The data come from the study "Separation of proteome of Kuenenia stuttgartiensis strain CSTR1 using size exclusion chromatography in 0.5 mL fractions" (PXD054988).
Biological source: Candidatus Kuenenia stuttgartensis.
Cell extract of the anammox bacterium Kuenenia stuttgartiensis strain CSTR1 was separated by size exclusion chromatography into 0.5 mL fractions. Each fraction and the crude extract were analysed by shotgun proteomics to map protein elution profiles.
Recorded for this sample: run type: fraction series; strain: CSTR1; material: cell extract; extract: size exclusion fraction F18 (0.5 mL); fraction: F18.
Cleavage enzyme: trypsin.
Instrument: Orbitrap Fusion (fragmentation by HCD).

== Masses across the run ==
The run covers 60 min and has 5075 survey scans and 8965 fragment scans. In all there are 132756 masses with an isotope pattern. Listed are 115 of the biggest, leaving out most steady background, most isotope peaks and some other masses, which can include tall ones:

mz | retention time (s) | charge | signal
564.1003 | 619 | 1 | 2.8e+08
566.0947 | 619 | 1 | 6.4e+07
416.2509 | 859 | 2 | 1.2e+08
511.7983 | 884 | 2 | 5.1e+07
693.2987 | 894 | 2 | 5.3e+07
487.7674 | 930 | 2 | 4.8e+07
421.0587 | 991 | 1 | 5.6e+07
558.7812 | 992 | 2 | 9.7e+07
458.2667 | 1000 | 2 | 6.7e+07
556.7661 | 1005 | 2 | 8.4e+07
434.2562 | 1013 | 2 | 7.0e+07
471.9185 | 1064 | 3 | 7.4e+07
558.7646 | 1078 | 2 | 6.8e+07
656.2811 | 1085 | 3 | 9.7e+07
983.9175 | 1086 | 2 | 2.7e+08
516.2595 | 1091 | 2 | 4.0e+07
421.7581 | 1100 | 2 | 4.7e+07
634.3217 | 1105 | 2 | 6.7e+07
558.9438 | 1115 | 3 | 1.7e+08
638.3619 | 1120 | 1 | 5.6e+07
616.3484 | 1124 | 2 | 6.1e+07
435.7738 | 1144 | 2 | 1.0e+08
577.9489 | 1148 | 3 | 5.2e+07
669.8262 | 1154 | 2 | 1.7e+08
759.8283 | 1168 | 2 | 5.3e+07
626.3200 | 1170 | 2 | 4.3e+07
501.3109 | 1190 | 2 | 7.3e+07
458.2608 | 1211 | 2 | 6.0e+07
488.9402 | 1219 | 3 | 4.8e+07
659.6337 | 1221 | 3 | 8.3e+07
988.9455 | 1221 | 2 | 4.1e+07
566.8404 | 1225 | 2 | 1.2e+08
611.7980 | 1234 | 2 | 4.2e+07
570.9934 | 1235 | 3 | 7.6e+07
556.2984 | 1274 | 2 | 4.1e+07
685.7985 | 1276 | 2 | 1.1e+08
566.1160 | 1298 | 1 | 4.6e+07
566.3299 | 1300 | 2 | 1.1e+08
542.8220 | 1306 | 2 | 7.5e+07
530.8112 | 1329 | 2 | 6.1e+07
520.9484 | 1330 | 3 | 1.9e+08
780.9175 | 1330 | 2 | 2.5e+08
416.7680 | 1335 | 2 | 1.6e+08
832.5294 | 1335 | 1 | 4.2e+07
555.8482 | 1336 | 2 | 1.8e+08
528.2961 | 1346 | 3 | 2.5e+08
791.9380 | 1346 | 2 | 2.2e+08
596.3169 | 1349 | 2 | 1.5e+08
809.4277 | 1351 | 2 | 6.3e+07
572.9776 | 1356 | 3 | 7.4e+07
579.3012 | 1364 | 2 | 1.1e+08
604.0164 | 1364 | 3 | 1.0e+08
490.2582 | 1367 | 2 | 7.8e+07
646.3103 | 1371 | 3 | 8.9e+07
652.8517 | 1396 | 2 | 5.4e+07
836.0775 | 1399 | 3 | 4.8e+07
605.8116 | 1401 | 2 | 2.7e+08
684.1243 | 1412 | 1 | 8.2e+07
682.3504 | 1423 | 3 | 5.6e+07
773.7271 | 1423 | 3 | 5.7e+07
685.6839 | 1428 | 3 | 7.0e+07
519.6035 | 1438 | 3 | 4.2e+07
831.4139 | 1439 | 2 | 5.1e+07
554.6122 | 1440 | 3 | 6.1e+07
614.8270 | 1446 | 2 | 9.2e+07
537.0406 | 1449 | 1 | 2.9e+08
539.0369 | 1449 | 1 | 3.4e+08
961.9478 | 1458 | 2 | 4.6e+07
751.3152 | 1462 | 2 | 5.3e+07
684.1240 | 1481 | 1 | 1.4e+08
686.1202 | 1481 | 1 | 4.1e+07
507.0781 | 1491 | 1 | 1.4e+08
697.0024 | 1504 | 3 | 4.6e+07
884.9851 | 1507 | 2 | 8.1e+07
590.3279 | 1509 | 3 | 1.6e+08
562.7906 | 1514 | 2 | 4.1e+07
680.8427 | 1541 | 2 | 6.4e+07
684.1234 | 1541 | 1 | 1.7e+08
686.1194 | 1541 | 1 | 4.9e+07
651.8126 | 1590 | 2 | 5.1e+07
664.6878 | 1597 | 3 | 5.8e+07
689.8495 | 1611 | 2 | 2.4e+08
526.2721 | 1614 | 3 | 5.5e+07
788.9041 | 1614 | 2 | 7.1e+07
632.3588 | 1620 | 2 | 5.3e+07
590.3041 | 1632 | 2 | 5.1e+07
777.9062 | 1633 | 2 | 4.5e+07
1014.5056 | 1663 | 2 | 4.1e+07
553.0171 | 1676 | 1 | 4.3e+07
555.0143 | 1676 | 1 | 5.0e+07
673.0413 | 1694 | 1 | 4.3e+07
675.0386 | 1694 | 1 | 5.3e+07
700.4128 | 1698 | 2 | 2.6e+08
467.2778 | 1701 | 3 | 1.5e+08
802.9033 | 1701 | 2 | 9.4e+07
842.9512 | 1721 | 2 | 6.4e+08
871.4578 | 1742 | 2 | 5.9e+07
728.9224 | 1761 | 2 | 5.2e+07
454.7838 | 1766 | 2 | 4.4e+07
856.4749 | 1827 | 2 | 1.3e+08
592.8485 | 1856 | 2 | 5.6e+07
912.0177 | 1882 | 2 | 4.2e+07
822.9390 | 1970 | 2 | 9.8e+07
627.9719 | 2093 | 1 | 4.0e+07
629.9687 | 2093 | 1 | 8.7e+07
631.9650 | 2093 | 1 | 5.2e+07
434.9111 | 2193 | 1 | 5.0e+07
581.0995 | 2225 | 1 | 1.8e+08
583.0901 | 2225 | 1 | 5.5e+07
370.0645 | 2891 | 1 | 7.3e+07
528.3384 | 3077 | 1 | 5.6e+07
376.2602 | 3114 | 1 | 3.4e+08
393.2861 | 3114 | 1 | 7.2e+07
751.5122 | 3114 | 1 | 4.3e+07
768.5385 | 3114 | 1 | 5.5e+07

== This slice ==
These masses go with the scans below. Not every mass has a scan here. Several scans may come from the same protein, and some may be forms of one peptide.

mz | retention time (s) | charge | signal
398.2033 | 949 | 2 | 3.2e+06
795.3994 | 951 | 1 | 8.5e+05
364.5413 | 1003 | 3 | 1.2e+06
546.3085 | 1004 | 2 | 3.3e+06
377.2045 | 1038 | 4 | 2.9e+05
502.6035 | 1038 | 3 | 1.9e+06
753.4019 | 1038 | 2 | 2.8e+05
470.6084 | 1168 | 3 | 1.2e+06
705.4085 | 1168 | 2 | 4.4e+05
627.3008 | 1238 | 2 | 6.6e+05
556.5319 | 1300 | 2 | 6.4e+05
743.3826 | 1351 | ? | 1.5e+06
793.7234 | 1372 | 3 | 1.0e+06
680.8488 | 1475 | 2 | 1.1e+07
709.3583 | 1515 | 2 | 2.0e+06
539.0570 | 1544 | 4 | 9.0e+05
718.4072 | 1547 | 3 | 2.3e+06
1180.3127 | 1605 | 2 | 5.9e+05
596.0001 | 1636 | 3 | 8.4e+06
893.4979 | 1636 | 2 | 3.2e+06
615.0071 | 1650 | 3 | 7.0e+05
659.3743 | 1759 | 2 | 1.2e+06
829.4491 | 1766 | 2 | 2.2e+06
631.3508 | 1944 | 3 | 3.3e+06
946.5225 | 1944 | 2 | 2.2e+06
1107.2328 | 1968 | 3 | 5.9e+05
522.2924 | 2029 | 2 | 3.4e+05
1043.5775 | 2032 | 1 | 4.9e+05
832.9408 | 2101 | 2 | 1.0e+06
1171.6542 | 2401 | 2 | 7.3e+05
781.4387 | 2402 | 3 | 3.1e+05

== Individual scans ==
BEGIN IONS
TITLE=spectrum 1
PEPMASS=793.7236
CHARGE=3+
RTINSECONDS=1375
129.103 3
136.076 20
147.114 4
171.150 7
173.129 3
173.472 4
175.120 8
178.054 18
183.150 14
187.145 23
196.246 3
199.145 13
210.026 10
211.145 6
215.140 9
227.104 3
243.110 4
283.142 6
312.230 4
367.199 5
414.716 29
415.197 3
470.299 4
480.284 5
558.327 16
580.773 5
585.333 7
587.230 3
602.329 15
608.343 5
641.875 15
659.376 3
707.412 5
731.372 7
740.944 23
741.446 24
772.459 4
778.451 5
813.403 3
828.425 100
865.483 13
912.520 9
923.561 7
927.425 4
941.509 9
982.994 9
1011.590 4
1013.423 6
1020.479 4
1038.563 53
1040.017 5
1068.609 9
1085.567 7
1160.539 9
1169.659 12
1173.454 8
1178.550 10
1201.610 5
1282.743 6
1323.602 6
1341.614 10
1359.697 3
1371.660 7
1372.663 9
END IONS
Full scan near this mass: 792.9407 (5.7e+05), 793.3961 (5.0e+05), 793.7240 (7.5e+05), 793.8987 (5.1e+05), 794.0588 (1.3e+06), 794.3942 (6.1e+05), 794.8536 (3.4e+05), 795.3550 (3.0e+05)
Labelled peaks: 175.120 is y1 +R, 602.329 is y5, 731.372 is y6 +E, 828.425 is y7 +P, 414.716 is y7 2+, 941.509 is y8 +L, 1038.563 is y9 +P, 1359.697 is y12 +GTY, 813.403 is y14 2+ +HE, 982.994 is y17 2+ +PIE, 1040.017 is y18 2+ +N, 415.197 is b4, 1020.479 is b9, 1178.550 is b11 +GT, 1341.614 is b12 +Y, 283.142 is b3-H2O, 1160.539 is b11-H2O, 580.773 is b11-H2O 2+, 1323.602 is b12-H2O, 183.150 is int. PI-CO, 211.145 is int. PI, 227.104 is int. PE, 243.110 is int. QN, 136.076 is Y immonium
Suggested sequence: ATQNPIEHEGTYPLPEAQLDR 0.99
From: MoxR-like ATPase in aerotolerance operon (KsCSTR_19160, Q1Q2G9, Kuenenia stuttgartiensis)

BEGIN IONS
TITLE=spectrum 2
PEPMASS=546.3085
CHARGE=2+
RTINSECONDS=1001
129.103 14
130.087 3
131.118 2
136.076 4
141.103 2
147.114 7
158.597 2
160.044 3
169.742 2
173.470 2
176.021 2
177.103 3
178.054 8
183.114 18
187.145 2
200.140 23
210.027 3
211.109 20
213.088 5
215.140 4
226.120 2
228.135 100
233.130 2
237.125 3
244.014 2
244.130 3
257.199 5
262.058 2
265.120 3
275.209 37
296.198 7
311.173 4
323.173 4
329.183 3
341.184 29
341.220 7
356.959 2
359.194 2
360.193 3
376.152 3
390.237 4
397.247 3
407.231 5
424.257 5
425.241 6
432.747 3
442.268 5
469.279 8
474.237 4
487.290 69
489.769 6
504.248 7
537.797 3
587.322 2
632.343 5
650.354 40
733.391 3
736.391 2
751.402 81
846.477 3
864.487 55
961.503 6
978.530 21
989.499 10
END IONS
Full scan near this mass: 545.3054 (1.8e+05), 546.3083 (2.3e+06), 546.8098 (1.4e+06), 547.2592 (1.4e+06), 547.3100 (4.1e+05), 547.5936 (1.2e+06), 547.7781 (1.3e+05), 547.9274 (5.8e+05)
Labelled peaks: 147.114 is y1 +K, 275.209 is y2 +K, 390.237 is y3 +D, 487.290 is y4 +P, 650.354 is y5 +Y, 751.402 is y6 +T, 864.487 is y7 +I, 432.747 is y7 2+, 978.530 is y8 +N, 489.769 is y8 2+, 228.135 is b2 +LN, 341.220 is b3 +I, 442.268 is b4 +T, 129.103 is y1-H2O, 130.087 is y1-NH3, 257.199 is y2-H2O, 469.279 is y4-H2O, 632.343 is y5-H2O, 733.391 is y6-H2O, 846.477 is y7-H2O, 961.503 is y8-NH3, 211.109 is b2-NH3, 424.257 is b4-H2O, 425.241 is b4-NH3, 587.322 is b5-H2O, 200.140 is a2, 537.797 is precursor-NH3 2+, 187.145 is int. IT-CO, 213.088 is int. PD, 215.140 is int. IT, 237.125 is int. TY-CO, 244.130 is int. DK, 265.120 is int. TY, 311.173 is int. NIT-H2O, 329.183 is int. NIT, 341.184 is int. PDK, 376.152 is int. YPD, 504.248 is int. YPDK, 136.076 is Y immonium
Suggested sequence: LNITYPDKK 0.99
From: MoxR-like ATPase in aerotolerance operon (KsCSTR_19160, Q1Q2G9, Kuenenia stuttgartiensis)

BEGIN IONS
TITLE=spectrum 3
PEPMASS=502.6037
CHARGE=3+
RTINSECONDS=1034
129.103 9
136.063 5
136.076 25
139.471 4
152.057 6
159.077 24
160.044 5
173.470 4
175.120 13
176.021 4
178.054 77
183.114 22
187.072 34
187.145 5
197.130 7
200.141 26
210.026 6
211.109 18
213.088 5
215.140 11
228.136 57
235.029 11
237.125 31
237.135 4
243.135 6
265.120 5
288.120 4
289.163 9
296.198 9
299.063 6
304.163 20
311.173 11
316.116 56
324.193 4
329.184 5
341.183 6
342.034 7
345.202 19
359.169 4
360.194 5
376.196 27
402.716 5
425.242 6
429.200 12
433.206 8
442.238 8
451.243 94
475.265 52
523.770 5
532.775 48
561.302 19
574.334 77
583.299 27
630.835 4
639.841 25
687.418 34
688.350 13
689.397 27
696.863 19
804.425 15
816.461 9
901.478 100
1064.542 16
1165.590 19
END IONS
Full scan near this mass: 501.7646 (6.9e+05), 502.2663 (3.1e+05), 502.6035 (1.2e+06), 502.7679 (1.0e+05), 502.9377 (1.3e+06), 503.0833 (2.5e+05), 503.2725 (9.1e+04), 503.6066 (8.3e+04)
Compared with scan 2, the neutral mass is about 414.19 Da heavier. The peaks in common include scan 2's b2. Moved by the same mass: that scan's y1 to 561.302 (y4 here), y2 to 689.397 (y5 here), y3 to 804.425 (y6 here), y4 to 901.478 (y7 here), y5 to 1064.542 (y8 here).
Labelled peaks: 175.120 is y1 +R, 304.163 is y2 +E, 433.206 is y3 +E, 561.302 is y4 +K, 689.397 is y5 +K, 345.202 is y5 2+, 804.425 is y6 +D, 402.716 is y6 2+, 901.478 is y7 +P, 451.243 is y7 2+, 1064.542 is y8 +Y, 532.775 is y8 2+, 1165.590 is y9 +T, 583.299 is y9 2+, 639.841 is y10 2+ +I, 696.863 is y11 2+ +N, 228.136 is b2 +LN, 442.238 is y7-H2O 2+, 523.770 is y8-H2O 2+, 630.835 is y10-H2O 2+, 688.350 is y11-NH3 2+, 211.109 is b2-NH3, 324.193 is b3-NH3, 425.242 is b4-NH3, 200.141 is a2, 187.145 is int. IT-CO, 197.130 is int. IT-H2O, 213.088 is int. PD, 215.140 is int. IT, 237.125 is int. TY-CO, 265.120 is int. TY, 311.173 is int. NIT-H2O, 329.184 is int. NIT, 341.183 is int. PDK, 136.076 is Y immonium
Suggested sequence: LNITYPDKKEER 0.99
From: MoxR-like ATPase in aerotolerance operon (KsCSTR_19160, Q1Q2G9, Kuenenia stuttgartiensis)

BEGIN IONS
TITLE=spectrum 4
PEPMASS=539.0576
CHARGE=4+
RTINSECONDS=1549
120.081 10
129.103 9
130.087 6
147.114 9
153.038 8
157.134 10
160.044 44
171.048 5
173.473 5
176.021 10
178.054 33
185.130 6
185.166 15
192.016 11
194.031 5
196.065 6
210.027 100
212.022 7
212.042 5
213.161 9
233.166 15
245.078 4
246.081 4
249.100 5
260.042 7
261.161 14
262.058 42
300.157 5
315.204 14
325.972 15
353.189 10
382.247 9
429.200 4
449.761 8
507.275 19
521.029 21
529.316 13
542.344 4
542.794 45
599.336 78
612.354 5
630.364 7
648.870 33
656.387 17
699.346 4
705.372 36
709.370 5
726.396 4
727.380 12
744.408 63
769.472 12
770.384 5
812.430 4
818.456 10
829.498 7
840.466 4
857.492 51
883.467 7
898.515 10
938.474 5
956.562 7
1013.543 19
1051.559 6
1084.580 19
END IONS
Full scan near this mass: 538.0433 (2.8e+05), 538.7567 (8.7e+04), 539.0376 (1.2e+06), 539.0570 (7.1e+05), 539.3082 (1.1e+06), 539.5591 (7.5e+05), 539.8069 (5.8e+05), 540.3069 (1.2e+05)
Labelled peaks: 147.114 is y1 +K, 315.204 is y3 +PA, 542.344 is y5 +RA, 656.387 is y6 +N, 769.472 is y7 +I, 898.515 is y8 +E, 449.761 is y8 2+, 1013.543 is y9 +D, 507.275 is y9 2+, 1084.580 is y10 +A, 542.794 is y10 2+, 599.336 is y11 2+ +L, 648.870 is y12 2+ +V, 382.247 is b4, 529.316 is b5 +F, 630.364 is b6 +T, 744.408 is b7 +N, 857.492 is b8 +I, 956.562 is b9 +V, 129.103 is y1-H2O, 130.087 is y1-NH3, 612.354 is b6-H2O, 726.396 is b7-H2O, 727.380 is b7-NH3, 840.466 is b8-NH3, 829.498 is a8, 157.134 is int. LA-CO, 185.130 is int. LA, 185.166 is int. IV-CO, 213.161 is int. IV, 245.078 is int. DE, 300.157 is int. LAD, 429.200 is int. LADE, 120.081 is F immonium
Suggested sequence: KGPVFTNIVLADEINRAPAK 0.99
From: MoxR-like ATPase in aerotolerance operon (KsCSTR_19160, Q1Q2G9, Kuenenia stuttgartiensis)

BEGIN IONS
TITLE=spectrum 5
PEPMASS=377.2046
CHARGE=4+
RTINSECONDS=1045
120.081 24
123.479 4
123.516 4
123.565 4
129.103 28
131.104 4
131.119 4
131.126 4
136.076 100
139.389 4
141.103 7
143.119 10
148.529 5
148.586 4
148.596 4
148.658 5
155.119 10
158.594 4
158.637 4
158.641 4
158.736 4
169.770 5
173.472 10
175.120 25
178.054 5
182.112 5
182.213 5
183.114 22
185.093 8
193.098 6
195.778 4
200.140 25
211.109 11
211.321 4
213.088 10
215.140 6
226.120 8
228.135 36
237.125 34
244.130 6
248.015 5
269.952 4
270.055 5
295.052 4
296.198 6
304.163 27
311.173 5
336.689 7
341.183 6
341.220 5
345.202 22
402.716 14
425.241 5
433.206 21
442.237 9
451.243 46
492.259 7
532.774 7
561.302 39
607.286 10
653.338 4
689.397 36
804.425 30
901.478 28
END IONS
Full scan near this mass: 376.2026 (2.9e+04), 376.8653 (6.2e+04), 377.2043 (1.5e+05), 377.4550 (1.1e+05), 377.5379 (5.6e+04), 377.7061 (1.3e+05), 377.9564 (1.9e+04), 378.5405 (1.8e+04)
The same neutral mass as scan 3, in a different charge state and at about the same time. The peaks in common include scan 3's y4, y5, y5 2+, y6, y6 2+, y7, y7 2+ and y8 2+.
Labelled peaks: 175.120 is y1 +R, 304.163 is y2 +E, 433.206 is y3 +E, 561.302 is y4 +K, 689.397 is y5 +K, 345.202 is y5 2+, 804.425 is y6 +D, 402.716 is y6 2+, 901.478 is y7 +P, 451.243 is y7 2+, 532.774 is y8 2+ +Y, 228.135 is b2 +LN, 341.220 is b3 +I, 336.689 is y5-NH3 2+, 442.237 is y7-H2O 2+, 211.109 is b2-NH3, 425.241 is b4-NH3, 200.140 is a2, 185.093 is int. PD-CO, 213.088 is int. PD, 215.140 is int. IT, 244.130 is int. DK, 341.183 is int. PDK, 136.076 is Y immonium
Suggested sequence: LNITYPDKKEER 0.99
From: MoxR-like ATPase in aerotolerance operon (KsCSTR_19160, Q1Q2G9, Kuenenia stuttgartiensis)

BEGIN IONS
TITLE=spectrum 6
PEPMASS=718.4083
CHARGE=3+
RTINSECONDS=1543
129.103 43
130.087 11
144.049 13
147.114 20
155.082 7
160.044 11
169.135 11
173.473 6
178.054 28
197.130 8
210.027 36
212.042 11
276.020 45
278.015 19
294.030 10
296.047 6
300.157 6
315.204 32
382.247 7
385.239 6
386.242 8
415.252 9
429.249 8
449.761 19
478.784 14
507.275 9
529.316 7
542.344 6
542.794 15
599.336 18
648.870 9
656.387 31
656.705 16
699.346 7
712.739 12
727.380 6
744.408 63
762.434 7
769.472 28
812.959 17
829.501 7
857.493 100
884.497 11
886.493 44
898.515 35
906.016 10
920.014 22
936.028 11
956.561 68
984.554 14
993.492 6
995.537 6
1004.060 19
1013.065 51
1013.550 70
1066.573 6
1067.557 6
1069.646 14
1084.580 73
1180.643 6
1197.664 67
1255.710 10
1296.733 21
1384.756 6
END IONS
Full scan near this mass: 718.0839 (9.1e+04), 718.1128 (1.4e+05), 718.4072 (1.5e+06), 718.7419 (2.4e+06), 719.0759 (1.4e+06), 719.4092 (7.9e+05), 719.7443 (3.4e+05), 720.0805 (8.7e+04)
Same neutral mass as scan 4, in a different charge state and at about the same time. Recurring here: scan 4's y8, y8 2+, y9, y9 2+, y10, y10 2+, y11 2+ and y12 2+.
Labelled peaks: 147.114 is y1 +K, 315.204 is y3 +PA, 386.242 is y4 +A, 542.344 is y5 +R, 656.387 is y6 +N, 769.472 is y7 +I, 385.239 is y7 2+, 898.515 is y8 +E, 449.761 is y8 2+, 1013.550 is y9 +D, 507.275 is y9 2+, 1084.580 is y10 +A, 542.794 is y10 2+, 1197.664 is y11 +L, 599.336 is y11 2+, 1296.733 is y12 +V, 648.870 is y12 2+, 762.434 is y14 2+ +NI, 812.959 is y15 2+ +T, 886.493 is y16 2+ +F, 936.028 is y17 2+ +V, 984.554 is y18 2+ +P, 656.705 is y18 3+, 1013.065 is y19 2+ +G, 382.247 is b4, 529.316 is b5 +F, 744.408 is b7 +TN, 857.493 is b8 +I, 429.249 is b8 2+, 956.561 is b9 +V, 478.784 is b9 2+, 1069.646 is b10 +L, 1255.710 is b12 +AD, 1384.756 is b13 +E, 884.497 is b16 2+ +INR, 920.014 is b17 2+ +A, 1004.060 is b19 2+ +PA, 129.103 is y1-H2O, 130.087 is y1-NH3, 995.537 is y9-H2O, 1066.573 is y10-H2O, 1067.557 is y10-NH3, 1180.643 is y11-NH3, 727.380 is b7-NH3, 829.501 is a8, 712.739 is precursor-NH3 3+, 155.082 is int. GP, 169.135 is int. PV-CO, 197.130 is int. PV, 300.157 is int. LAD
Suggested sequence: KGPVFTNIVLADEINRAPAK 0.99
From: MoxR-like ATPase in aerotolerance operon (KsCSTR_19160, Q1Q2G9, Kuenenia stuttgartiensis)

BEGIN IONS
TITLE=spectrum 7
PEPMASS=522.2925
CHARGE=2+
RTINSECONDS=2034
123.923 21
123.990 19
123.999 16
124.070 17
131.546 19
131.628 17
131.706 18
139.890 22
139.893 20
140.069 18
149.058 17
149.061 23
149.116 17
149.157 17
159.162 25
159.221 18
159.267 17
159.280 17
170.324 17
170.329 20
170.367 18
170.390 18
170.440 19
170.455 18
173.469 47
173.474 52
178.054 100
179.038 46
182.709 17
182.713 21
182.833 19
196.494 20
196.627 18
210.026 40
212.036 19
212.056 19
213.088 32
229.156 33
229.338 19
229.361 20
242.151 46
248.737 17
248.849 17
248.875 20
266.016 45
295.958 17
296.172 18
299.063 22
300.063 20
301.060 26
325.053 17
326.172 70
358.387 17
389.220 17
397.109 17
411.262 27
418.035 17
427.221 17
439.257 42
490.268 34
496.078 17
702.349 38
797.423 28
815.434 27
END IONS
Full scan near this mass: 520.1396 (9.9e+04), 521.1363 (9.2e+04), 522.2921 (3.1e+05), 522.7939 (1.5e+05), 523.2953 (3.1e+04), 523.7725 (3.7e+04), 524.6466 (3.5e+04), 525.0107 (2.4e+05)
Labelled peaks: 229.156 is y2 +LP, 242.151 is b2 +IQ, 389.220 is b3 +F, 490.268 is b4 +T, 702.349 is b6 +PD, 815.434 is b7 +L, 439.257 is y4-H2O, 797.423 is b7-H2O
Suggested sequence: IQFTPDLLP 0.98
From: MoxR-like ATPase in aerotolerance operon (KsCSTR_19160, Q1Q2G9, Kuenenia stuttgartiensis)

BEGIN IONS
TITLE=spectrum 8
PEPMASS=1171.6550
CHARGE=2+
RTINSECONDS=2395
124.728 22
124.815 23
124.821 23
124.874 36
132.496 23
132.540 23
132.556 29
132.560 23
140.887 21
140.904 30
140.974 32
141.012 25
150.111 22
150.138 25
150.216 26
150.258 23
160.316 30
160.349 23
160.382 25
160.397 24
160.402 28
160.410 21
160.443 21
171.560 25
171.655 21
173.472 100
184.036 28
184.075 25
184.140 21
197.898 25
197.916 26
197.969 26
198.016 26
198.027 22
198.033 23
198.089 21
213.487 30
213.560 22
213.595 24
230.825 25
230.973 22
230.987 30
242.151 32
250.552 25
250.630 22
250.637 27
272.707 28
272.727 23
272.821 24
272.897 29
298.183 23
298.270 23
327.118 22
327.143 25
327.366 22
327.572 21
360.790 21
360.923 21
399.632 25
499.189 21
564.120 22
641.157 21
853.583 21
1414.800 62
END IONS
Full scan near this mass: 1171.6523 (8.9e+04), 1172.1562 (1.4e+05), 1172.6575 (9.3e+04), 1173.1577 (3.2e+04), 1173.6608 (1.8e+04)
Labelled peaks: 1414.800 is y13, 242.151 is b2 +IQ
Suggested sequence: IQFTPDLLPADLLGTLIYNPK 0.60
From: MoxR-like ATPase in aerotolerance operon (KsCSTR_19160, Q1Q2G9, Kuenenia stuttgartiensis), if the peptide is right

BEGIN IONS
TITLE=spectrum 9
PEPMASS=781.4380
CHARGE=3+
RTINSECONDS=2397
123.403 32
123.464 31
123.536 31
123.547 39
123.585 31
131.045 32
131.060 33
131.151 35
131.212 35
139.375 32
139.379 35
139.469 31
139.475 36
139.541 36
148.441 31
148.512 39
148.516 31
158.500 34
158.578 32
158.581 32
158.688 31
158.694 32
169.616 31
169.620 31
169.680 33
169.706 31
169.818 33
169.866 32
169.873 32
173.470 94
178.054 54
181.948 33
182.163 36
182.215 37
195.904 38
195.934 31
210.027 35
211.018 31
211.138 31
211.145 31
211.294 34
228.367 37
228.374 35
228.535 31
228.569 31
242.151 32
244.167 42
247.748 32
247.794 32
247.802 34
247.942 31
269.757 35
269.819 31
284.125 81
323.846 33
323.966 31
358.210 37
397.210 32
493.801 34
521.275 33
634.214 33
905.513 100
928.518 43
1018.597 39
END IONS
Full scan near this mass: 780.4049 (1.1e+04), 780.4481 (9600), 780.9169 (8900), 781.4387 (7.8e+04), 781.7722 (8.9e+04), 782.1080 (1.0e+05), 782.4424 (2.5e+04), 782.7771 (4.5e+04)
Labelled peaks: 244.167 is y2 +PK, 358.210 is y3 +N, 521.275 is y4 +Y, 905.513 is y8, 1018.597 is y9 +L, 242.151 is b2 +IQ, 928.518 is b8
Suggested sequence: IQFTPDLLPADLLGTLIYNPK 0.90
From: MoxR-like ATPase in aerotolerance operon (KsCSTR_19160, Q1Q2G9, Kuenenia stuttgartiensis)

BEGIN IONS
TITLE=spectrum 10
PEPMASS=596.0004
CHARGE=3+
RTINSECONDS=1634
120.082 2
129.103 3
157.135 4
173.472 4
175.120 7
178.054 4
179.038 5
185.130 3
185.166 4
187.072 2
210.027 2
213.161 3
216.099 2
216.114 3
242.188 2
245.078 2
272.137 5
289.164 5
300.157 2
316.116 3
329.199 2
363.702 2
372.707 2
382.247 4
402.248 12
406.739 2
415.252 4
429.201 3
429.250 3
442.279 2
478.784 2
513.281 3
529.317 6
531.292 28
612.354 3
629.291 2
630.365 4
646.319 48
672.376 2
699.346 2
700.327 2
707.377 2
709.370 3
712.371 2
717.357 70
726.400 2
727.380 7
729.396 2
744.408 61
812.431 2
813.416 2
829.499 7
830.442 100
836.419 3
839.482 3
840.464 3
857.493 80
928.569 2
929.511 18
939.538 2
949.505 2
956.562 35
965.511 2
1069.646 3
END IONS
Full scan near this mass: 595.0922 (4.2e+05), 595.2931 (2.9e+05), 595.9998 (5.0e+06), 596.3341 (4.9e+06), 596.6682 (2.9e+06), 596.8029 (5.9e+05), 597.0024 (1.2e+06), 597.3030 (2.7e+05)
Against scan 4, this peptide measures about 367.22 Da lighter. Recurring here: scan 4's b4, b5, b6, b7, b8 and b9. Moved by the same mass: scan 4's y5 to 175.120 (y1 here), y6 to 289.164 (y2 here), y7 to 402.248 (y3 here), y8 to 531.292 (y4 here), y9 to 646.319 (y5 here).
Labelled peaks: 175.120 is y1 +R, 289.164 is y2 +N, 402.248 is y3 +I, 531.292 is y4 +E, 646.319 is y5 +D, 717.357 is y6 +A, 830.442 is y7 +L, 929.511 is y8 +V, 382.247 is b4, 529.317 is b5 +F, 630.365 is b6 +T, 744.408 is b7 +N, 372.707 is b7 2+, 857.493 is b8 +I, 429.250 is b8 2+, 956.562 is b9 +V, 478.784 is b9 2+, 1069.646 is b10 +L, 272.137 is y2-NH3, 513.281 is y4-H2O, 629.291 is y5-NH3, 699.346 is y6-H2O, 700.327 is y6-NH3, 812.431 is y7-H2O, 813.416 is y7-NH3, 612.354 is b6-H2O, 726.400 is b7-H2O, 727.380 is b7-NH3, 363.702 is b7-H2O 2+, 839.482 is b8-H2O, 840.464 is b8-NH3, 939.538 is b9-NH3, 829.499 is a8, 928.569 is a9, 157.135 is int. LA-CO, 185.130 is int. LA, 185.166 is int. IV-CO, 187.072 is int. AD, 213.161 is int. IV, 216.099 is int. TN, 245.078 is int. DE, 300.157 is int. LAD, 316.116 is int. ADE, 429.201 is int. LADE, 672.376 is int. PVFTNI, 120.082 is F immonium
Suggested sequence: KGPVFTNIVLADEINR 0.99
From: MoxR-like ATPase in aerotolerance operon (KsCSTR_19160, Q1Q2G9, Kuenenia stuttgartiensis)

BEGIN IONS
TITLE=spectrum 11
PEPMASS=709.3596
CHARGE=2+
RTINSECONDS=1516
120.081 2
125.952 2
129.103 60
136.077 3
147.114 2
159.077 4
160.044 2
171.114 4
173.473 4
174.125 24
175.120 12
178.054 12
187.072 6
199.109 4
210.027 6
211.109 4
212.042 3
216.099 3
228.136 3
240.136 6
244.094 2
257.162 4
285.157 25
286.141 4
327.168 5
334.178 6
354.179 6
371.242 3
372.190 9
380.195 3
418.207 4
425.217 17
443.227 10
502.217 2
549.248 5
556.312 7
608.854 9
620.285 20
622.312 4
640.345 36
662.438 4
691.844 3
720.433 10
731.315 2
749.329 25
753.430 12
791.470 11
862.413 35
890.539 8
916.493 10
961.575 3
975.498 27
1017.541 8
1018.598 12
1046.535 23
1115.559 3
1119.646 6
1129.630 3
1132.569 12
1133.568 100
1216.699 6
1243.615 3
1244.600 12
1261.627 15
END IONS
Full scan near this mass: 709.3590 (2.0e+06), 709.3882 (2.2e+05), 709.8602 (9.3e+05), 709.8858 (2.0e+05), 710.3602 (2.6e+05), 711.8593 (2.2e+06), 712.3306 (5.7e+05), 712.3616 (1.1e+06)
Labelled peaks: 175.120 is y1 +R, 418.207 is y3 +QD, 549.248 is y4 +M, 620.285 is y5 +A, 749.329 is y6 +E, 862.413 is y7 +L, 975.498 is y8 +L, 1046.535 is y9 +A, 1133.568 is y10 +S, 1261.627 is y11 +Q, 285.157 is b2 +(+57.02)-VQ, 372.190 is b3 +S, 443.227 is b4 +A, 556.312 is b5 +L, 1243.615 is b11, 731.315 is y6-H2O, 1115.559 is y10-H2O, 1244.600 is y11-NH3, 622.312 is y11-H2O 2+, 354.179 is b3-H2O, 425.217 is b4-H2O, 129.103 is a1, 257.162 is a2, 159.077 is int. SA, 216.099 is int. QS, 244.094 is int. QD
Suggested sequence: (+57.02)-VQSALLEAMQDR 0.85
From: MoxR-like ATPase in aerotolerance operon (KsCSTR_19160, Q1Q2G9, Kuenenia stuttgartiensis)

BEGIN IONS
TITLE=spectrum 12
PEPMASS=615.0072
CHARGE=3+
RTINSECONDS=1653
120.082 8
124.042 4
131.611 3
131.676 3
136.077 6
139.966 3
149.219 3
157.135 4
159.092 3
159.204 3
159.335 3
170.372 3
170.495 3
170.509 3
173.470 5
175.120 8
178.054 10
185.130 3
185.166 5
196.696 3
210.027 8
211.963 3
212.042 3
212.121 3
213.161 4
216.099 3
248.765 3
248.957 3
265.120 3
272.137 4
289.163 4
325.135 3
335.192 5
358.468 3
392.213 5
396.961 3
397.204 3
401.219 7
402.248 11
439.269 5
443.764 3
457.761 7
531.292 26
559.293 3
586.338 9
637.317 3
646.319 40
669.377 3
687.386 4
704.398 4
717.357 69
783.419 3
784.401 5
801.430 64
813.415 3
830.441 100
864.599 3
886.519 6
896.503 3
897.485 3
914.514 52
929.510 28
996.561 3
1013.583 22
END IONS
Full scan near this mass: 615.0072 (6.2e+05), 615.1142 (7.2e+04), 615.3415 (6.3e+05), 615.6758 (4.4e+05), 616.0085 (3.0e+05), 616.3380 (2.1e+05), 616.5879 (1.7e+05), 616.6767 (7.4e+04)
Relative to scan 10, this peptide measures about 57.02 Da heavier. Recurring here: that scan's y1, y2, y3, y4, y5, y6, y7 and y8. Moved by the same mass, divided by the ion's charge: that scan's b4 to 439.269, b5 to 586.338, b6 to 687.386, b7 to 801.430, b7 2+ to 401.219.
Labelled peaks: 175.120 is y1 +R, 289.163 is y2 +N, 402.248 is y3 +I, 531.292 is y4 +E, 646.319 is y5 +D, 717.357 is y6 +A, 830.441 is y7 +L, 929.510 is y8 +V, 439.269 is b4, 586.338 is b5 +F, 687.386 is b6 +T, 801.430 is b7 +N, 401.219 is b7 2+, 914.514 is b8 +I, 457.761 is b8 2+, 1013.583 is b9 +V, 272.137 is y2-NH3, 813.415 is y7-NH3, 669.377 is b6-H2O, 335.192 is b6-H2O 2+, 783.419 is b7-H2O, 784.401 is b7-NH3, 392.213 is b7-H2O 2+, 896.503 is b8-H2O, 897.485 is b8-NH3, 996.561 is b9-NH3, 886.519 is a8, 157.135 is int. LA-CO, 185.130 is int. LA, 185.166 is int. IV-CO, 213.161 is int. IV, 216.099 is int. TN, 559.293 is int. PVFTN, 120.082 is F immonium
Suggested sequence: (+57.02)-KGPVFTNIVLADEINR 0.65
From: MoxR-like ATPase in aerotolerance operon (KsCSTR_19160, Q1Q2G9, Kuenenia stuttgartiensis), if the peptide is right

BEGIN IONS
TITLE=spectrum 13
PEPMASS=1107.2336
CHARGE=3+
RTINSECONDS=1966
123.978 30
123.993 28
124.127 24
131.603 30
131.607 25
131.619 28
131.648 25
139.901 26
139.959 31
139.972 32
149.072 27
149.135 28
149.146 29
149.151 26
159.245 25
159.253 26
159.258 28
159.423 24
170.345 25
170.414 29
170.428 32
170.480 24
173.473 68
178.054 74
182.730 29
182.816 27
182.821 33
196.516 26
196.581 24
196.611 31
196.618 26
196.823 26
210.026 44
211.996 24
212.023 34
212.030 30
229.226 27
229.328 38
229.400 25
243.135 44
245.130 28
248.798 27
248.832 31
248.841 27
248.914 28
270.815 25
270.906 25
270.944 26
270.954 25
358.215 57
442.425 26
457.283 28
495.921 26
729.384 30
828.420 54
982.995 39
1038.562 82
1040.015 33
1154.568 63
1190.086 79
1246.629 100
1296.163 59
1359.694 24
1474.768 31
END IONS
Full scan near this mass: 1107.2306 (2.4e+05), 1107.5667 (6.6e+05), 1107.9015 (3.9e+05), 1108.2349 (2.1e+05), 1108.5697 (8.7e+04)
Relative to scan 1, the neutral mass is about 940.53 Da heavier. Shared peaks include that scan's y7, y9, y12, y17 2+ and y18 2+.
Labelled peaks: 828.420 is y7, 1038.562 is y9 +PL, 1359.694 is y12 +GTY, 982.995 is y17 2+, 1040.015 is y18 2+ +N, 1154.568 is y20 2+ +TQ, 1296.163 is y23 2+ +VLA, 1474.768 is y26 2+ +PFL, 243.135 is b2 +LE, 729.384 is b6, 358.215 is int. PFL, 457.283 is int. PFLV
Suggested sequence: LEEPFLVLATQNPIEHEGTYPLPEAQLDR 0.90
From: MoxR-like ATPase in aerotolerance operon (KsCSTR_19160, Q1Q2G9, Kuenenia stuttgartiensis)

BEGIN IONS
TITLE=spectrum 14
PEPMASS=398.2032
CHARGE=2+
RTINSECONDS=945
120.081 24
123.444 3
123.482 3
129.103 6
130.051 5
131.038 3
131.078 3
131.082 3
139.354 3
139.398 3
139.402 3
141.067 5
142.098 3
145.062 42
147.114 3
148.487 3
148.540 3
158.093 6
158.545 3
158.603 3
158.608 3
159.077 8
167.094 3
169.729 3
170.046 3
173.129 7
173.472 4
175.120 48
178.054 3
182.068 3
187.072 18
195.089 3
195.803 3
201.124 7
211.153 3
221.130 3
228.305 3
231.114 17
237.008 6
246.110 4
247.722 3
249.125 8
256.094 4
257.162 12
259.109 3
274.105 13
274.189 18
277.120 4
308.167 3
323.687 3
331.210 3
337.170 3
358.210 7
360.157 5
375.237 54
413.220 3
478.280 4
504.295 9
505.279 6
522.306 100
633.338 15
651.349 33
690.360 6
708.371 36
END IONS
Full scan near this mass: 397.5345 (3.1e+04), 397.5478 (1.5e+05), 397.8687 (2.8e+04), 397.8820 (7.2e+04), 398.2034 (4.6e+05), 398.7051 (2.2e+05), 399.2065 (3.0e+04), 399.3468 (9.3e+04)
Labelled peaks: 175.120 is y1 +R, 274.189 is y2 +V, 375.237 is y3 +T, 522.306 is y4 +F, 651.349 is y5 +E, 708.371 is y6 +G, 145.062 is b2 +SG, 274.105 is b3 +E, 158.093 is y1-NH3, 257.162 is y2-NH3, 358.210 is y3-NH3, 504.295 is y4-H2O, 505.279 is y4-NH3, 633.338 is y5-H2O, 690.360 is y6-H2O, 256.094 is b3-H2O, 246.110 is a3, 159.077 is int. GE-CO, 173.129 is int. TV-CO, 187.072 is int. GE, 201.124 is int. TV, 221.130 is int. FT-CO, 231.114 is int. FT-H2O, 249.125 is int. FT, 259.109 is int. EF-H2O, 277.120 is int. EF, 120.081 is F immonium
Suggested sequence: SGEFTVR 0.99
From: MoxR-like ATPase in aerotolerance operon (KsCSTR_19160, Q1Q2G9, Kuenenia stuttgartiensis)

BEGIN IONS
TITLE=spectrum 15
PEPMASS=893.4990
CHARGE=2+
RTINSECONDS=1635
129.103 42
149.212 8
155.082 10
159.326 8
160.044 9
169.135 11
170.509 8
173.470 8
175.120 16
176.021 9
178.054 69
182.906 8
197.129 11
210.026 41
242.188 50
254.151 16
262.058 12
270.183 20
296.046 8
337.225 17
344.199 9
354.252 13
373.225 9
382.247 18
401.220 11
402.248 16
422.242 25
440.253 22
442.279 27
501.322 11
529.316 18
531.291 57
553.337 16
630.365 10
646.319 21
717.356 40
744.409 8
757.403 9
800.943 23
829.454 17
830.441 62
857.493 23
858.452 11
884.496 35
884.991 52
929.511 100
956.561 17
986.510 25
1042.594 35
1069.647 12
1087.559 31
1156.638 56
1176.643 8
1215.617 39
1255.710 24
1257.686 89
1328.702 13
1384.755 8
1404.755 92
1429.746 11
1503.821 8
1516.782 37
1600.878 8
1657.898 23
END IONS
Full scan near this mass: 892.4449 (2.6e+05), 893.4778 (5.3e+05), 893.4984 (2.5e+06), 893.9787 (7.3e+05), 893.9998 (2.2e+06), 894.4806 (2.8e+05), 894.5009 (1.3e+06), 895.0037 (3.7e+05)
The same neutral mass as scan 10, in a different charge state and at about the same time. Recurring here: scan 10's b10, y1, y3, y4, y5, y6, y7 and y8.
Labelled peaks: 175.120 is y1 +R, 402.248 is y3 +IN, 531.291 is y4 +E, 646.319 is y5 +D, 717.356 is y6 +A, 830.441 is y7 +L, 929.511 is y8 +V, 1042.594 is y9 +I, 1156.638 is y10 +N, 1257.686 is y11 +T, 1404.755 is y12 +F, 1503.821 is y13 +V, 1600.878 is y14 +P, 800.943 is y14 2+, 1657.898 is y15 +G, 829.454 is y15 2+, 382.247 is b4, 529.316 is b5 +F, 630.365 is b6 +T, 744.409 is b7 +N, 857.493 is b8 +I, 956.561 is b9 +V, 1069.647 is b10 +L, 1255.710 is b12 +AD, 1384.755 is b13 +E, 354.252 is a4, 501.322 is a5, 884.496 is precursor-H2O 2+, 884.991 is precursor-NH3 2+, 155.082 is int. GP, 169.135 is int. PV-CO, 197.129 is int. PV, 254.151 is int. GPV, 344.199 is int. PVF, 401.220 is int. GPVF
Suggested sequence: KGPVFTNIVLADEINR 0.99
From: MoxR-like ATPase in aerotolerance operon (KsCSTR_19160, Q1Q2G9, Kuenenia stuttgartiensis)

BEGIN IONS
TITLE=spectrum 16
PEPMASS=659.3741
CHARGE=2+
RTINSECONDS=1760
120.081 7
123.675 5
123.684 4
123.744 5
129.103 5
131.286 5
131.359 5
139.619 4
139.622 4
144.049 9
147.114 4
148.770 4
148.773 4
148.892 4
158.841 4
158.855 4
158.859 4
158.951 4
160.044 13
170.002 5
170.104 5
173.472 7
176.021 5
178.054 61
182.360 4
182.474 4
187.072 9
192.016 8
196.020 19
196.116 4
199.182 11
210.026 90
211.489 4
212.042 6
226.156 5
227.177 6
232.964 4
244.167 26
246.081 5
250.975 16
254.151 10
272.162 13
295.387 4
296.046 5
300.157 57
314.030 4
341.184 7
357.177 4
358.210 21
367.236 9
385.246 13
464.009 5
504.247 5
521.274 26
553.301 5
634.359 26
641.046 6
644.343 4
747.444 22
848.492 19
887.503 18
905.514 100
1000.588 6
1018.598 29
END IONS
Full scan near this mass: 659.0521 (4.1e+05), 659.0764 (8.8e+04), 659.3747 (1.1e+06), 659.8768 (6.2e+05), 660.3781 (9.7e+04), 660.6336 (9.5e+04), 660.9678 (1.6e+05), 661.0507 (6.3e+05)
Against scan 9, this peptide measures about 1024.56 Da lighter. Recurring here: scan 9's y2, y3, y4, y8 and y9.
Labelled peaks: 147.114 is y1 +K, 244.167 is y2 +P, 358.210 is y3 +N, 521.274 is y4 +Y, 634.359 is y5 +I, 747.444 is y6 +L, 848.492 is y7 +T, 905.514 is y8 +G, 1018.598 is y9 +L, 187.072 is b2 +AD, 300.157 is b3 +L, 129.103 is y1-H2O, 226.156 is y2-H2O, 341.184 is y3-NH3, 504.247 is y4-NH3, 887.503 is y8-H2O, 1000.588 is y9-H2O, 553.301 is b6-H2O, 272.162 is a3, 199.182 is int. LL-CO, 227.177 is int. LL, 385.246 is int. LLGT
Suggested sequence: ADLLGTLIYNPK 0.99
From: MoxR-like ATPase in aerotolerance operon (KsCSTR_19160, Q1Q2G9, Kuenenia stuttgartiensis)

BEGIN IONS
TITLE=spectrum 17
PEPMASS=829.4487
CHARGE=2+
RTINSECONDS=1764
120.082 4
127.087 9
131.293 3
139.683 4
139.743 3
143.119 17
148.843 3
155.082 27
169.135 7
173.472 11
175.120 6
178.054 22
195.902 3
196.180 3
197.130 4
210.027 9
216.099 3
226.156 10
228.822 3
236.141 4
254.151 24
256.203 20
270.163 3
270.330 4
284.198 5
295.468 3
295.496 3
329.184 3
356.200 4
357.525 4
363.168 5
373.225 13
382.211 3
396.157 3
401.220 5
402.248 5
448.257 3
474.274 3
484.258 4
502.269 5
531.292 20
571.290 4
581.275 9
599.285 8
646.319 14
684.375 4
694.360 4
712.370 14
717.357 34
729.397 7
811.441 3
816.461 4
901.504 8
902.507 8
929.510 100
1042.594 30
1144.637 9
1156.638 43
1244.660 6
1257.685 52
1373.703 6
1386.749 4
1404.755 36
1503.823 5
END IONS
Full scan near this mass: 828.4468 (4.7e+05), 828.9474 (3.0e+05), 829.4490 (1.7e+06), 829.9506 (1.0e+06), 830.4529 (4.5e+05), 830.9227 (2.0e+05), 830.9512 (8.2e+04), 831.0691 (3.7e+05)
Against scan 10, this peptide measures about 128.10 Da lighter. The peaks in common include scan 10's y1, y3, y4, y5, y6 and y8. Shifted by that mass: that scan's b4 to 254.151 (b3 here), b5 to 401.220 (b4 here), b6 to 502.269 (b5 here), b8 to 729.397 (b7 here).
Labelled peaks: 175.120 is y1 +R, 402.248 is y3 +IN, 531.292 is y4 +E, 646.319 is y5 +D, 717.357 is y6 +A, 929.510 is y8 +VL, 1042.594 is y9 +I, 1156.638 is y10 +N, 1257.685 is y11 +T, 1404.755 is y12 +F, 1503.823 is y13 +V, 155.082 is b2 +GP, 254.151 is b3 +V, 401.220 is b4 +F, 502.269 is b5 +T, 729.397 is b7 +NI, 1386.749 is y12-H2O, 236.141 is b3-H2O, 484.258 is b5-H2O, 599.285 is b6-NH3, 712.370 is b7-NH3, 811.441 is b8-NH3, 127.087 is a2, 226.156 is a3, 373.225 is a4, 474.274 is a5, 169.135 is int. PV-CO, 197.130 is int. PV, 216.099 is int. TN, 284.198 is int. VLA, 329.184 is int. TNI, 363.168 is int. FTN, 120.082 is F immonium
Suggested sequence: GPVFTNIVLADEINR 0.99
From: MoxR-like ATPase in aerotolerance operon (KsCSTR_19160, Q1Q2G9, Kuenenia stuttgartiensis)

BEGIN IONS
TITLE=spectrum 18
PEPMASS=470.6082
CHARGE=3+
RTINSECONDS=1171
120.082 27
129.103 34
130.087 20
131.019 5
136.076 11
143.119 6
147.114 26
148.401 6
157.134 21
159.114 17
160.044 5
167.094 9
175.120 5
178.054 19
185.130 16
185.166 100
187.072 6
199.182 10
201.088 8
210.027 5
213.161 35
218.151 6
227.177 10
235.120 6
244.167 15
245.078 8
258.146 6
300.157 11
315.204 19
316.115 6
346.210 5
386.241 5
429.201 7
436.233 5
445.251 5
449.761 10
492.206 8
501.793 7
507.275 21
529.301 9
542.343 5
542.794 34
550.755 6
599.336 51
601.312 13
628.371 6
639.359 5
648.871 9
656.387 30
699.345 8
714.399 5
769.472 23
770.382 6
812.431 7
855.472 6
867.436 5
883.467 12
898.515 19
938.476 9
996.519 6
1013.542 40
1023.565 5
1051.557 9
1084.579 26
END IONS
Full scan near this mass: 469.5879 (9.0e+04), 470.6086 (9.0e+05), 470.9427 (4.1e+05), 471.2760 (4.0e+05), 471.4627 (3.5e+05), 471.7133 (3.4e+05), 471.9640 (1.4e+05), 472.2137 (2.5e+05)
Compared with scan 4, the neutral mass is about 743.40 Da lighter. Recurring here: scan 4's y8, y8 2+, y9, y9 2+, y10, y10 2+, y11 2+ and y12 2+. Moved by the same mass: that scan's b9 to 213.161 (b2 here).
Labelled peaks: 147.114 is y1 +K, 218.151 is y2 +A, 315.204 is y3 +P, 386.241 is y4 +A, 542.343 is y5 +R, 656.387 is y6 +N, 769.472 is y7 +I, 898.515 is y8 +E, 449.761 is y8 2+, 1013.542 is y9 +D, 507.275 is y9 2+, 1084.579 is y10 +A, 542.794 is y10 2+, 599.336 is y11 2+ +L, 648.871 is y12 2+ +V, 213.161 is b2 +IV, 129.103 is y1-H2O, 130.087 is y1-NH3, 639.359 is y6-NH3, 996.519 is y9-NH3, 185.166 is a2, 157.134 is int. LA-CO, 185.130 is int. LA, 187.072 is int. AD, 245.078 is int. DE, 300.157 is int. LAD, 316.115 is int. ADE, 429.201 is int. LADE
Suggested sequence: IVLADEINRAPAK 0.99
From: MoxR-like ATPase in aerotolerance operon (KsCSTR_19160, Q1Q2G9, Kuenenia stuttgartiensis)

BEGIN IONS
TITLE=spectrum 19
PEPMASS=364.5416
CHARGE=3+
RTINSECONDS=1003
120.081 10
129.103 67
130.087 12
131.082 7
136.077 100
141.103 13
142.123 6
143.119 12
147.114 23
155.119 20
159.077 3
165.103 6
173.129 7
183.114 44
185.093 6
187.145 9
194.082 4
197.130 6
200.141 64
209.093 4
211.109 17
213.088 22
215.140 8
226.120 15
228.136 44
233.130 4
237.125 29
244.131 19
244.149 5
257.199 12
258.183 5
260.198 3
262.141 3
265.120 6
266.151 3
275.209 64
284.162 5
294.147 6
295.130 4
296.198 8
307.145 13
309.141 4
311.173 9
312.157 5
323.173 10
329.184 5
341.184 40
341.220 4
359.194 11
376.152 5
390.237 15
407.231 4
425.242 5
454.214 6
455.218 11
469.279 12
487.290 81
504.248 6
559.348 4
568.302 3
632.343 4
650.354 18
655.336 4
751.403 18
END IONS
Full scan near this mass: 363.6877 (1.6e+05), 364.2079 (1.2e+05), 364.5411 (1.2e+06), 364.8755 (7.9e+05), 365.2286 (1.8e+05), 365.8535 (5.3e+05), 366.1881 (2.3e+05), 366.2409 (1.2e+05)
Same neutral mass as scan 2, in a different charge state and at about the same time. Recurring here: that scan's b2, b3, y1, y2, y3, y4, y5 and y6.
Labelled peaks: 147.114 is y1 +K, 275.209 is y2 +K, 390.237 is y3 +D, 487.290 is y4 +P, 244.149 is y4 2+, 650.354 is y5 +Y, 751.403 is y6 +T, 228.136 is b2 +LN, 341.220 is b3 +I, 129.103 is y1-H2O, 130.087 is y1-NH3, 257.199 is y2-H2O, 258.183 is y2-NH3, 469.279 is y4-H2O, 632.343 is y5-H2O, 211.109 is b2-NH3, 425.242 is b4-NH3, 200.141 is a2, 185.093 is int. PD-CO, 187.145 is int. IT-CO, 197.130 is int. IT-H2O, 213.088 is int. PD, 215.140 is int. IT, 237.125 is int. TY-CO, 244.131 is int. DK, 265.120 is int. TY, 311.173 is int. NIT-H2O, 329.184 is int. NIT, 341.184 is int. PDK, 376.152 is int. YPD, 504.248 is int. YPDK, 136.077 is Y immonium
Suggested sequence: LNITYPDKK 0.99
From: MoxR-like ATPase in aerotolerance operon (KsCSTR_19160, Q1Q2G9, Kuenenia stuttgartiensis)

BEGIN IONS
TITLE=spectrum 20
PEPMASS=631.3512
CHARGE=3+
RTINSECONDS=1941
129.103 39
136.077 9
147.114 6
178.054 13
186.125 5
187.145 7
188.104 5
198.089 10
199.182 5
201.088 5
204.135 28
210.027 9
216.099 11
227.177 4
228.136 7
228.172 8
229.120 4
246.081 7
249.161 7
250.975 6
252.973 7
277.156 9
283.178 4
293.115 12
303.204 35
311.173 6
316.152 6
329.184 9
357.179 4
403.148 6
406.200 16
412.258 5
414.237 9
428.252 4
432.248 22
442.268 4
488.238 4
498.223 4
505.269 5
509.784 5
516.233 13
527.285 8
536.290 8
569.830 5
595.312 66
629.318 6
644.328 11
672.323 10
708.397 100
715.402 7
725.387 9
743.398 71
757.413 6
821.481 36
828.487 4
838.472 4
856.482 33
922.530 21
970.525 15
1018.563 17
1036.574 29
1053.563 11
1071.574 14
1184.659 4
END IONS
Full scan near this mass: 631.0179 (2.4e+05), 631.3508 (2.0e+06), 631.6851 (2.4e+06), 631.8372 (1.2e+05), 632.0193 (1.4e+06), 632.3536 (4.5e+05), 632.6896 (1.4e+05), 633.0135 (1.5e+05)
Labelled peaks: 147.114 is y1 +K, 204.135 is y2 +G, 303.204 is y3 +V, 432.248 is y4 +E, 595.312 is y5 +Y, 708.397 is y6 +L, 821.481 is y7 +L, 922.530 is y8 +T, 1036.574 is y9 +N, 228.172 is b2 +VK, 428.252 is b4 +AE, 743.398 is b7 +SDL, 856.482 is b8 +I, 970.525 is b9 +N, 1071.574 is b10 +T, 536.290 is b10 2+, 1184.659 is b11 +L, 129.103 is y1-H2O, 186.125 is y2-H2O, 414.237 is y4-H2O, 1018.563 is y9-H2O, 509.784 is y9-H2O 2+, 725.387 is b7-H2O, 838.472 is b8-H2O, 1053.563 is b10-H2O, 527.285 is b10-H2O 2+, 715.402 is a7, 828.487 is a8, 188.104 is int. NT-CO, 198.089 is int. NT-H2O, 199.182 is int. LI-CO, 201.088 is int. AE, 216.099 is int. NT, 227.177 is int. LI, 228.136 is int. IN, 229.120 is int. DL, 249.161 is int. LY-CO, 277.156 is int. LY, 293.115 is int. YE, 311.173 is int. KAE-H2O, 316.152 is int. SDL, 329.184 is int. KAE, 403.148 is int. AESD, 406.200 is int. LYE, 442.268 is int. LINT, 505.269 is int. LYEV, 136.077 is Y immonium
Suggested sequence: VKAESDLINTLLYEVGK 0.99
From: MoxR-like ATPase in aerotolerance operon (KsCSTR_19160, Q1Q2G9, Kuenenia stuttgartiensis)

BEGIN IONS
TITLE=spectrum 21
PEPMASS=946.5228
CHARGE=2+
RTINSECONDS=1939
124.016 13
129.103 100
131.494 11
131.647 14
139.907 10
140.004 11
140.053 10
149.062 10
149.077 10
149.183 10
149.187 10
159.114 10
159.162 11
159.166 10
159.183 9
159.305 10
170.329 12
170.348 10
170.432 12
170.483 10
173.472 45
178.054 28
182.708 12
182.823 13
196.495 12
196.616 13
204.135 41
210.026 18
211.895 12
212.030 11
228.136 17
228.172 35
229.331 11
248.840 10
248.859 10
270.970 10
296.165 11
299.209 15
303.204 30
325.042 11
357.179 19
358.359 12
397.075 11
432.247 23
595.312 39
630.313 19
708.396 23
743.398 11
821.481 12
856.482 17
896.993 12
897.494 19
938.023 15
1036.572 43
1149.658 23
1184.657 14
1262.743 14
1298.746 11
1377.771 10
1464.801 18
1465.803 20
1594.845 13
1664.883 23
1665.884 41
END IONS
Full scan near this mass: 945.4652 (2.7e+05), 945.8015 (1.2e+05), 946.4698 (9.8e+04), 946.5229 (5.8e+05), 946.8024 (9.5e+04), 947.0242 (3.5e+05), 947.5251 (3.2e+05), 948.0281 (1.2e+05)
Same neutral mass as scan 20, at another charge and at about the same time. Shared peaks include scan 20's b11, y2, y3, y4, y5, y6, y7 and y9.
Labelled peaks: 204.135 is y2 +GK, 303.204 is y3 +V, 432.247 is y4 +E, 595.312 is y5 +Y, 708.396 is y6 +L, 821.481 is y7 +L, 1036.572 is y9 +NT, 1149.658 is y10 +I, 1262.743 is y11 +L, 1377.771 is y12 +D, 1464.801 is y13 +S, 1664.883 is y15 +AE, 896.993 is y16 2+ +K, 228.172 is b2 +VK, 299.209 is b3 +A, 630.313 is b6 +ESD, 743.398 is b7 +L, 856.482 is b8 +I, 1184.657 is b11 +NTL, 129.103 is y1-H2O, 938.023 is precursor-NH3 2+, 897.494 is y16 2+ iso1, 1465.803 is y13 iso1, 1665.884 is y15 iso1
Suggested sequence: VKAESDLINTLLYEVGK 0.99
From: MoxR-like ATPase in aerotolerance operon (KsCSTR_19160, Q1Q2G9, Kuenenia stuttgartiensis)

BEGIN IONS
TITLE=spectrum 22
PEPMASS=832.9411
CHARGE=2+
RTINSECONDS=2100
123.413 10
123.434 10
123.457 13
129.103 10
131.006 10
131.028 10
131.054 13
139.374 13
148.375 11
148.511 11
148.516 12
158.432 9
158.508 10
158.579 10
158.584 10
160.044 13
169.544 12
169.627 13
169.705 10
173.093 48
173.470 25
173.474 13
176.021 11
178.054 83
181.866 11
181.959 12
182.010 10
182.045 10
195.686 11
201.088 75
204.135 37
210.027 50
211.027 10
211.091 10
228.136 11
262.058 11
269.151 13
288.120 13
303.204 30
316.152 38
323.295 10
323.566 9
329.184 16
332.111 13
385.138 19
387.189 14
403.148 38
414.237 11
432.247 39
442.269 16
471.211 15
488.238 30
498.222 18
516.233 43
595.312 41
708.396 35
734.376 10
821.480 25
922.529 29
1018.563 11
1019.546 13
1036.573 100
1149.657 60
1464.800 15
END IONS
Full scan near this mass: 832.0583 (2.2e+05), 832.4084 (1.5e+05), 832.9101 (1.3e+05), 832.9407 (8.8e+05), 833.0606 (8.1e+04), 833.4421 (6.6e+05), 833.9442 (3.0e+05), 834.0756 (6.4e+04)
Against scan 21, this peptide measures about 227.16 Da lighter. Recurring here: scan 21's y3, y4, y5, y6, y7, y9, y10 and y13. Moved by the same mass: that scan's b6 to 403.148 (b4 here), b7 to 516.233 (b5 here).
Labelled peaks: 204.135 is y2 +GK, 303.204 is y3 +V, 432.247 is y4 +E, 595.312 is y5 +Y, 708.396 is y6 +L, 821.480 is y7 +L, 922.529 is y8 +T, 1036.573 is y9 +N, 1149.657 is y10 +I, 1464.800 is y13 +SDL, 201.088 is b2 +AE, 288.120 is b3 +S, 403.148 is b4 +D, 516.233 is b5 +L, 129.103 is y1-H2O, 414.237 is y4-H2O, 1018.563 is y9-H2O, 1019.546 is y9-NH3, 385.138 is b4-H2O, 498.222 is b5-H2O, 173.093 is a2, 488.238 is a5, 228.136 is int. IN, 316.152 is int. SDL, 329.184 is int. INT, 332.111 is int. ESD, 442.269 is int. LINT
Suggested sequence: AESDLINTLLYEVGK 0.99
From: MoxR-like ATPase in aerotolerance operon (KsCSTR_19160, Q1Q2G9, Kuenenia stuttgartiensis)

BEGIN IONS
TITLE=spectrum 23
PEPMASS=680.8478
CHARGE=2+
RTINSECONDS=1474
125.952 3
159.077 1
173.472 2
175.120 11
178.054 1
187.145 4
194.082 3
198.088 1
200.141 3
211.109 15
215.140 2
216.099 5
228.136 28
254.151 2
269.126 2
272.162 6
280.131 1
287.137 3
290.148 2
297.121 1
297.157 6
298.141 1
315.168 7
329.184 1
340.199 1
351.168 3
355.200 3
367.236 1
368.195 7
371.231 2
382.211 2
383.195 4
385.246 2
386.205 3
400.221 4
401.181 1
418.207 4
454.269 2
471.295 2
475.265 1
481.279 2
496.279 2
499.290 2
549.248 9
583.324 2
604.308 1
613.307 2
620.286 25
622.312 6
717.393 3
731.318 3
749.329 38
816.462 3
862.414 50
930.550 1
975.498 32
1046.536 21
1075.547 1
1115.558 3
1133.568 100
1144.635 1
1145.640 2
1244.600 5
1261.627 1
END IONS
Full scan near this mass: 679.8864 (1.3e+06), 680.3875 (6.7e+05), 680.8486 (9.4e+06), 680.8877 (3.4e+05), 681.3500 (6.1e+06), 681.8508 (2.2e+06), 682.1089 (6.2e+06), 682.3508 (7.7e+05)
Against scan 11, the neutral mass is about 57.02 Da lighter. Recurring here: scan 11's y4, y5, y6, y7, y8, y9, y10 and y11. Shifted by that mass: that scan's b2 to 228.136, b3 to 315.168, b4 to 386.205, b5 to 499.290.
Labelled peaks: 175.120 is y1 +R, 290.148 is y2 +D, 418.207 is y3 +Q, 549.248 is y4 +M, 620.286 is y5 +A, 749.329 is y6 +E, 862.414 is y7 +L, 975.498 is y8 +L, 1046.536 is y9 +A, 1133.568 is y10 +S, 1261.627 is y11 +Q, 228.136 is b2 +VQ, 315.168 is b3 +S, 386.205 is b4 +A, 499.290 is b5 +L, 401.181 is y3-NH3, 731.318 is y6-H2O, 1115.558 is y10-H2O, 1244.600 is y11-NH3, 622.312 is y11-H2O 2+, 211.109 is b2-NH3, 297.157 is b3-H2O, 298.141 is b3-NH3, 368.195 is b4-H2O, 481.279 is b5-H2O, 200.141 is a2, 471.295 is a5, 159.077 is int. SA, 198.088 is int. QS-H2O, 216.099 is int. QS, 254.151 is int. SAL-H2O, 269.126 is int. QSA-H2O, 272.162 is int. SAL, 287.137 is int. QSA, 385.246 is int. SALL, 400.221 is int. QSAL
Suggested sequence: VQSALLEAMQDR 0.99
From: MoxR-like ATPase in aerotolerance operon (KsCSTR_19160, Q1Q2G9, Kuenenia stuttgartiensis)

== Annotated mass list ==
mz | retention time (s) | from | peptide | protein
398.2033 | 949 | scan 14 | SGEFTVR | MoxR-like ATPase in aerotolerance operon (Q1Q2G9)
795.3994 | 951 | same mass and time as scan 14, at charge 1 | SGEFTVR | MoxR-like ATPase in aerotolerance operon (Q1Q2G9)
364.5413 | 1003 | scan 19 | LNITYPDKK | MoxR-like ATPase in aerotolerance operon (Q1Q2G9)
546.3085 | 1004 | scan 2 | LNITYPDKK | MoxR-like ATPase in aerotolerance operon (Q1Q2G9)
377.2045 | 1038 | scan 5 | LNITYPDKKEER | MoxR-like ATPase in aerotolerance operon (Q1Q2G9)
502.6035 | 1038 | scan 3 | LNITYPDKKEER | MoxR-like ATPase in aerotolerance operon (Q1Q2G9)
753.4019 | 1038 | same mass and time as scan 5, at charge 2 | LNITYPDKKEER | MoxR-like ATPase in aerotolerance operon (Q1Q2G9)
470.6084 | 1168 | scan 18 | IVLADEINRAPAK | MoxR-like ATPase in aerotolerance operon (Q1Q2G9)
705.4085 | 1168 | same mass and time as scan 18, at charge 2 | IVLADEINRAPAK | MoxR-like ATPase in aerotolerance operon (Q1Q2G9)
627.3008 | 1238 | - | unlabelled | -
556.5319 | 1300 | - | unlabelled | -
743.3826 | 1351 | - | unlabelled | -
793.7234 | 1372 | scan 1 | ATQNPIEHEGTYPLPEAQLDR | MoxR-like ATPase in aerotolerance operon (Q1Q2G9)
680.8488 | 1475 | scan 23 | VQSALLEAMQDR | MoxR-like ATPase in aerotolerance operon (Q1Q2G9)
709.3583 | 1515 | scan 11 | (+57.02)-VQSALLEAMQDR | MoxR-like ATPase in aerotolerance operon (Q1Q2G9)
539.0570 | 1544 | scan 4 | KGPVFTNIVLADEINRAPAK | MoxR-like ATPase in aerotolerance operon (Q1Q2G9)
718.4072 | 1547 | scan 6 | KGPVFTNIVLADEINRAPAK | MoxR-like ATPase in aerotolerance operon (Q1Q2G9)
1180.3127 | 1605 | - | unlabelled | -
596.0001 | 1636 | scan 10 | KGPVFTNIVLADEINR | MoxR-like ATPase in aerotolerance operon (Q1Q2G9)
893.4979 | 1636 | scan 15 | KGPVFTNIVLADEINR | MoxR-like ATPase in aerotolerance operon (Q1Q2G9)
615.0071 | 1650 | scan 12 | (+57.02)-KGPVFTNIVLADEINR (uncertain) | MoxR-like ATPase in aerotolerance operon (Q1Q2G9), if the peptide is right
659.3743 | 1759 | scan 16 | ADLLGTLIYNPK | MoxR-like ATPase in aerotolerance operon (Q1Q2G9)
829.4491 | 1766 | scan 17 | GPVFTNIVLADEINR | MoxR-like ATPase in aerotolerance operon (Q1Q2G9)
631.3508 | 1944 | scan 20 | VKAESDLINTLLYEVGK | MoxR-like ATPase in aerotolerance operon (Q1Q2G9)
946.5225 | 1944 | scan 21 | VKAESDLINTLLYEVGK | MoxR-like ATPase in aerotolerance operon (Q1Q2G9)
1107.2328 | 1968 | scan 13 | LEEPFLVLATQNPIEHEGTYPLPEAQLDR | MoxR-like ATPase in aerotolerance operon (Q1Q2G9)
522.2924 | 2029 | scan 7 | IQFTPDLLP | MoxR-like ATPase in aerotolerance operon (Q1Q2G9)
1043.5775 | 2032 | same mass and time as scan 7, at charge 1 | IQFTPDLLP | MoxR-like ATPase in aerotolerance operon (Q1Q2G9)
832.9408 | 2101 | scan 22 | AESDLINTLLYEVGK | MoxR-like ATPase in aerotolerance operon (Q1Q2G9)
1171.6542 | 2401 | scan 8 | IQFTPDLLPADLLGTLIYNPK (uncertain) | MoxR-like ATPase in aerotolerance operon (Q1Q2G9), if the peptide is right
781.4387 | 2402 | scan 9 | IQFTPDLLPADLLGTLIYNPK | MoxR-like ATPase in aerotolerance operon (Q1Q2G9)

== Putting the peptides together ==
- Scans 1, 2, 3, 4, 5, 6, 7, 9, 10, 11, 13, 14, 15, 16, 17, 18, 19, 20, 21, 22 and 23: 15 peptides of MoxR-like ATPase in aerotolerance operon (KsCSTR_19160, Q1Q2G9, Kuenenia stuttgartiensis). These scans cover residues 12-28, 78-137, 148-176 and 181-192 of its 329 residues. Scans 8 and 12 may belong here too.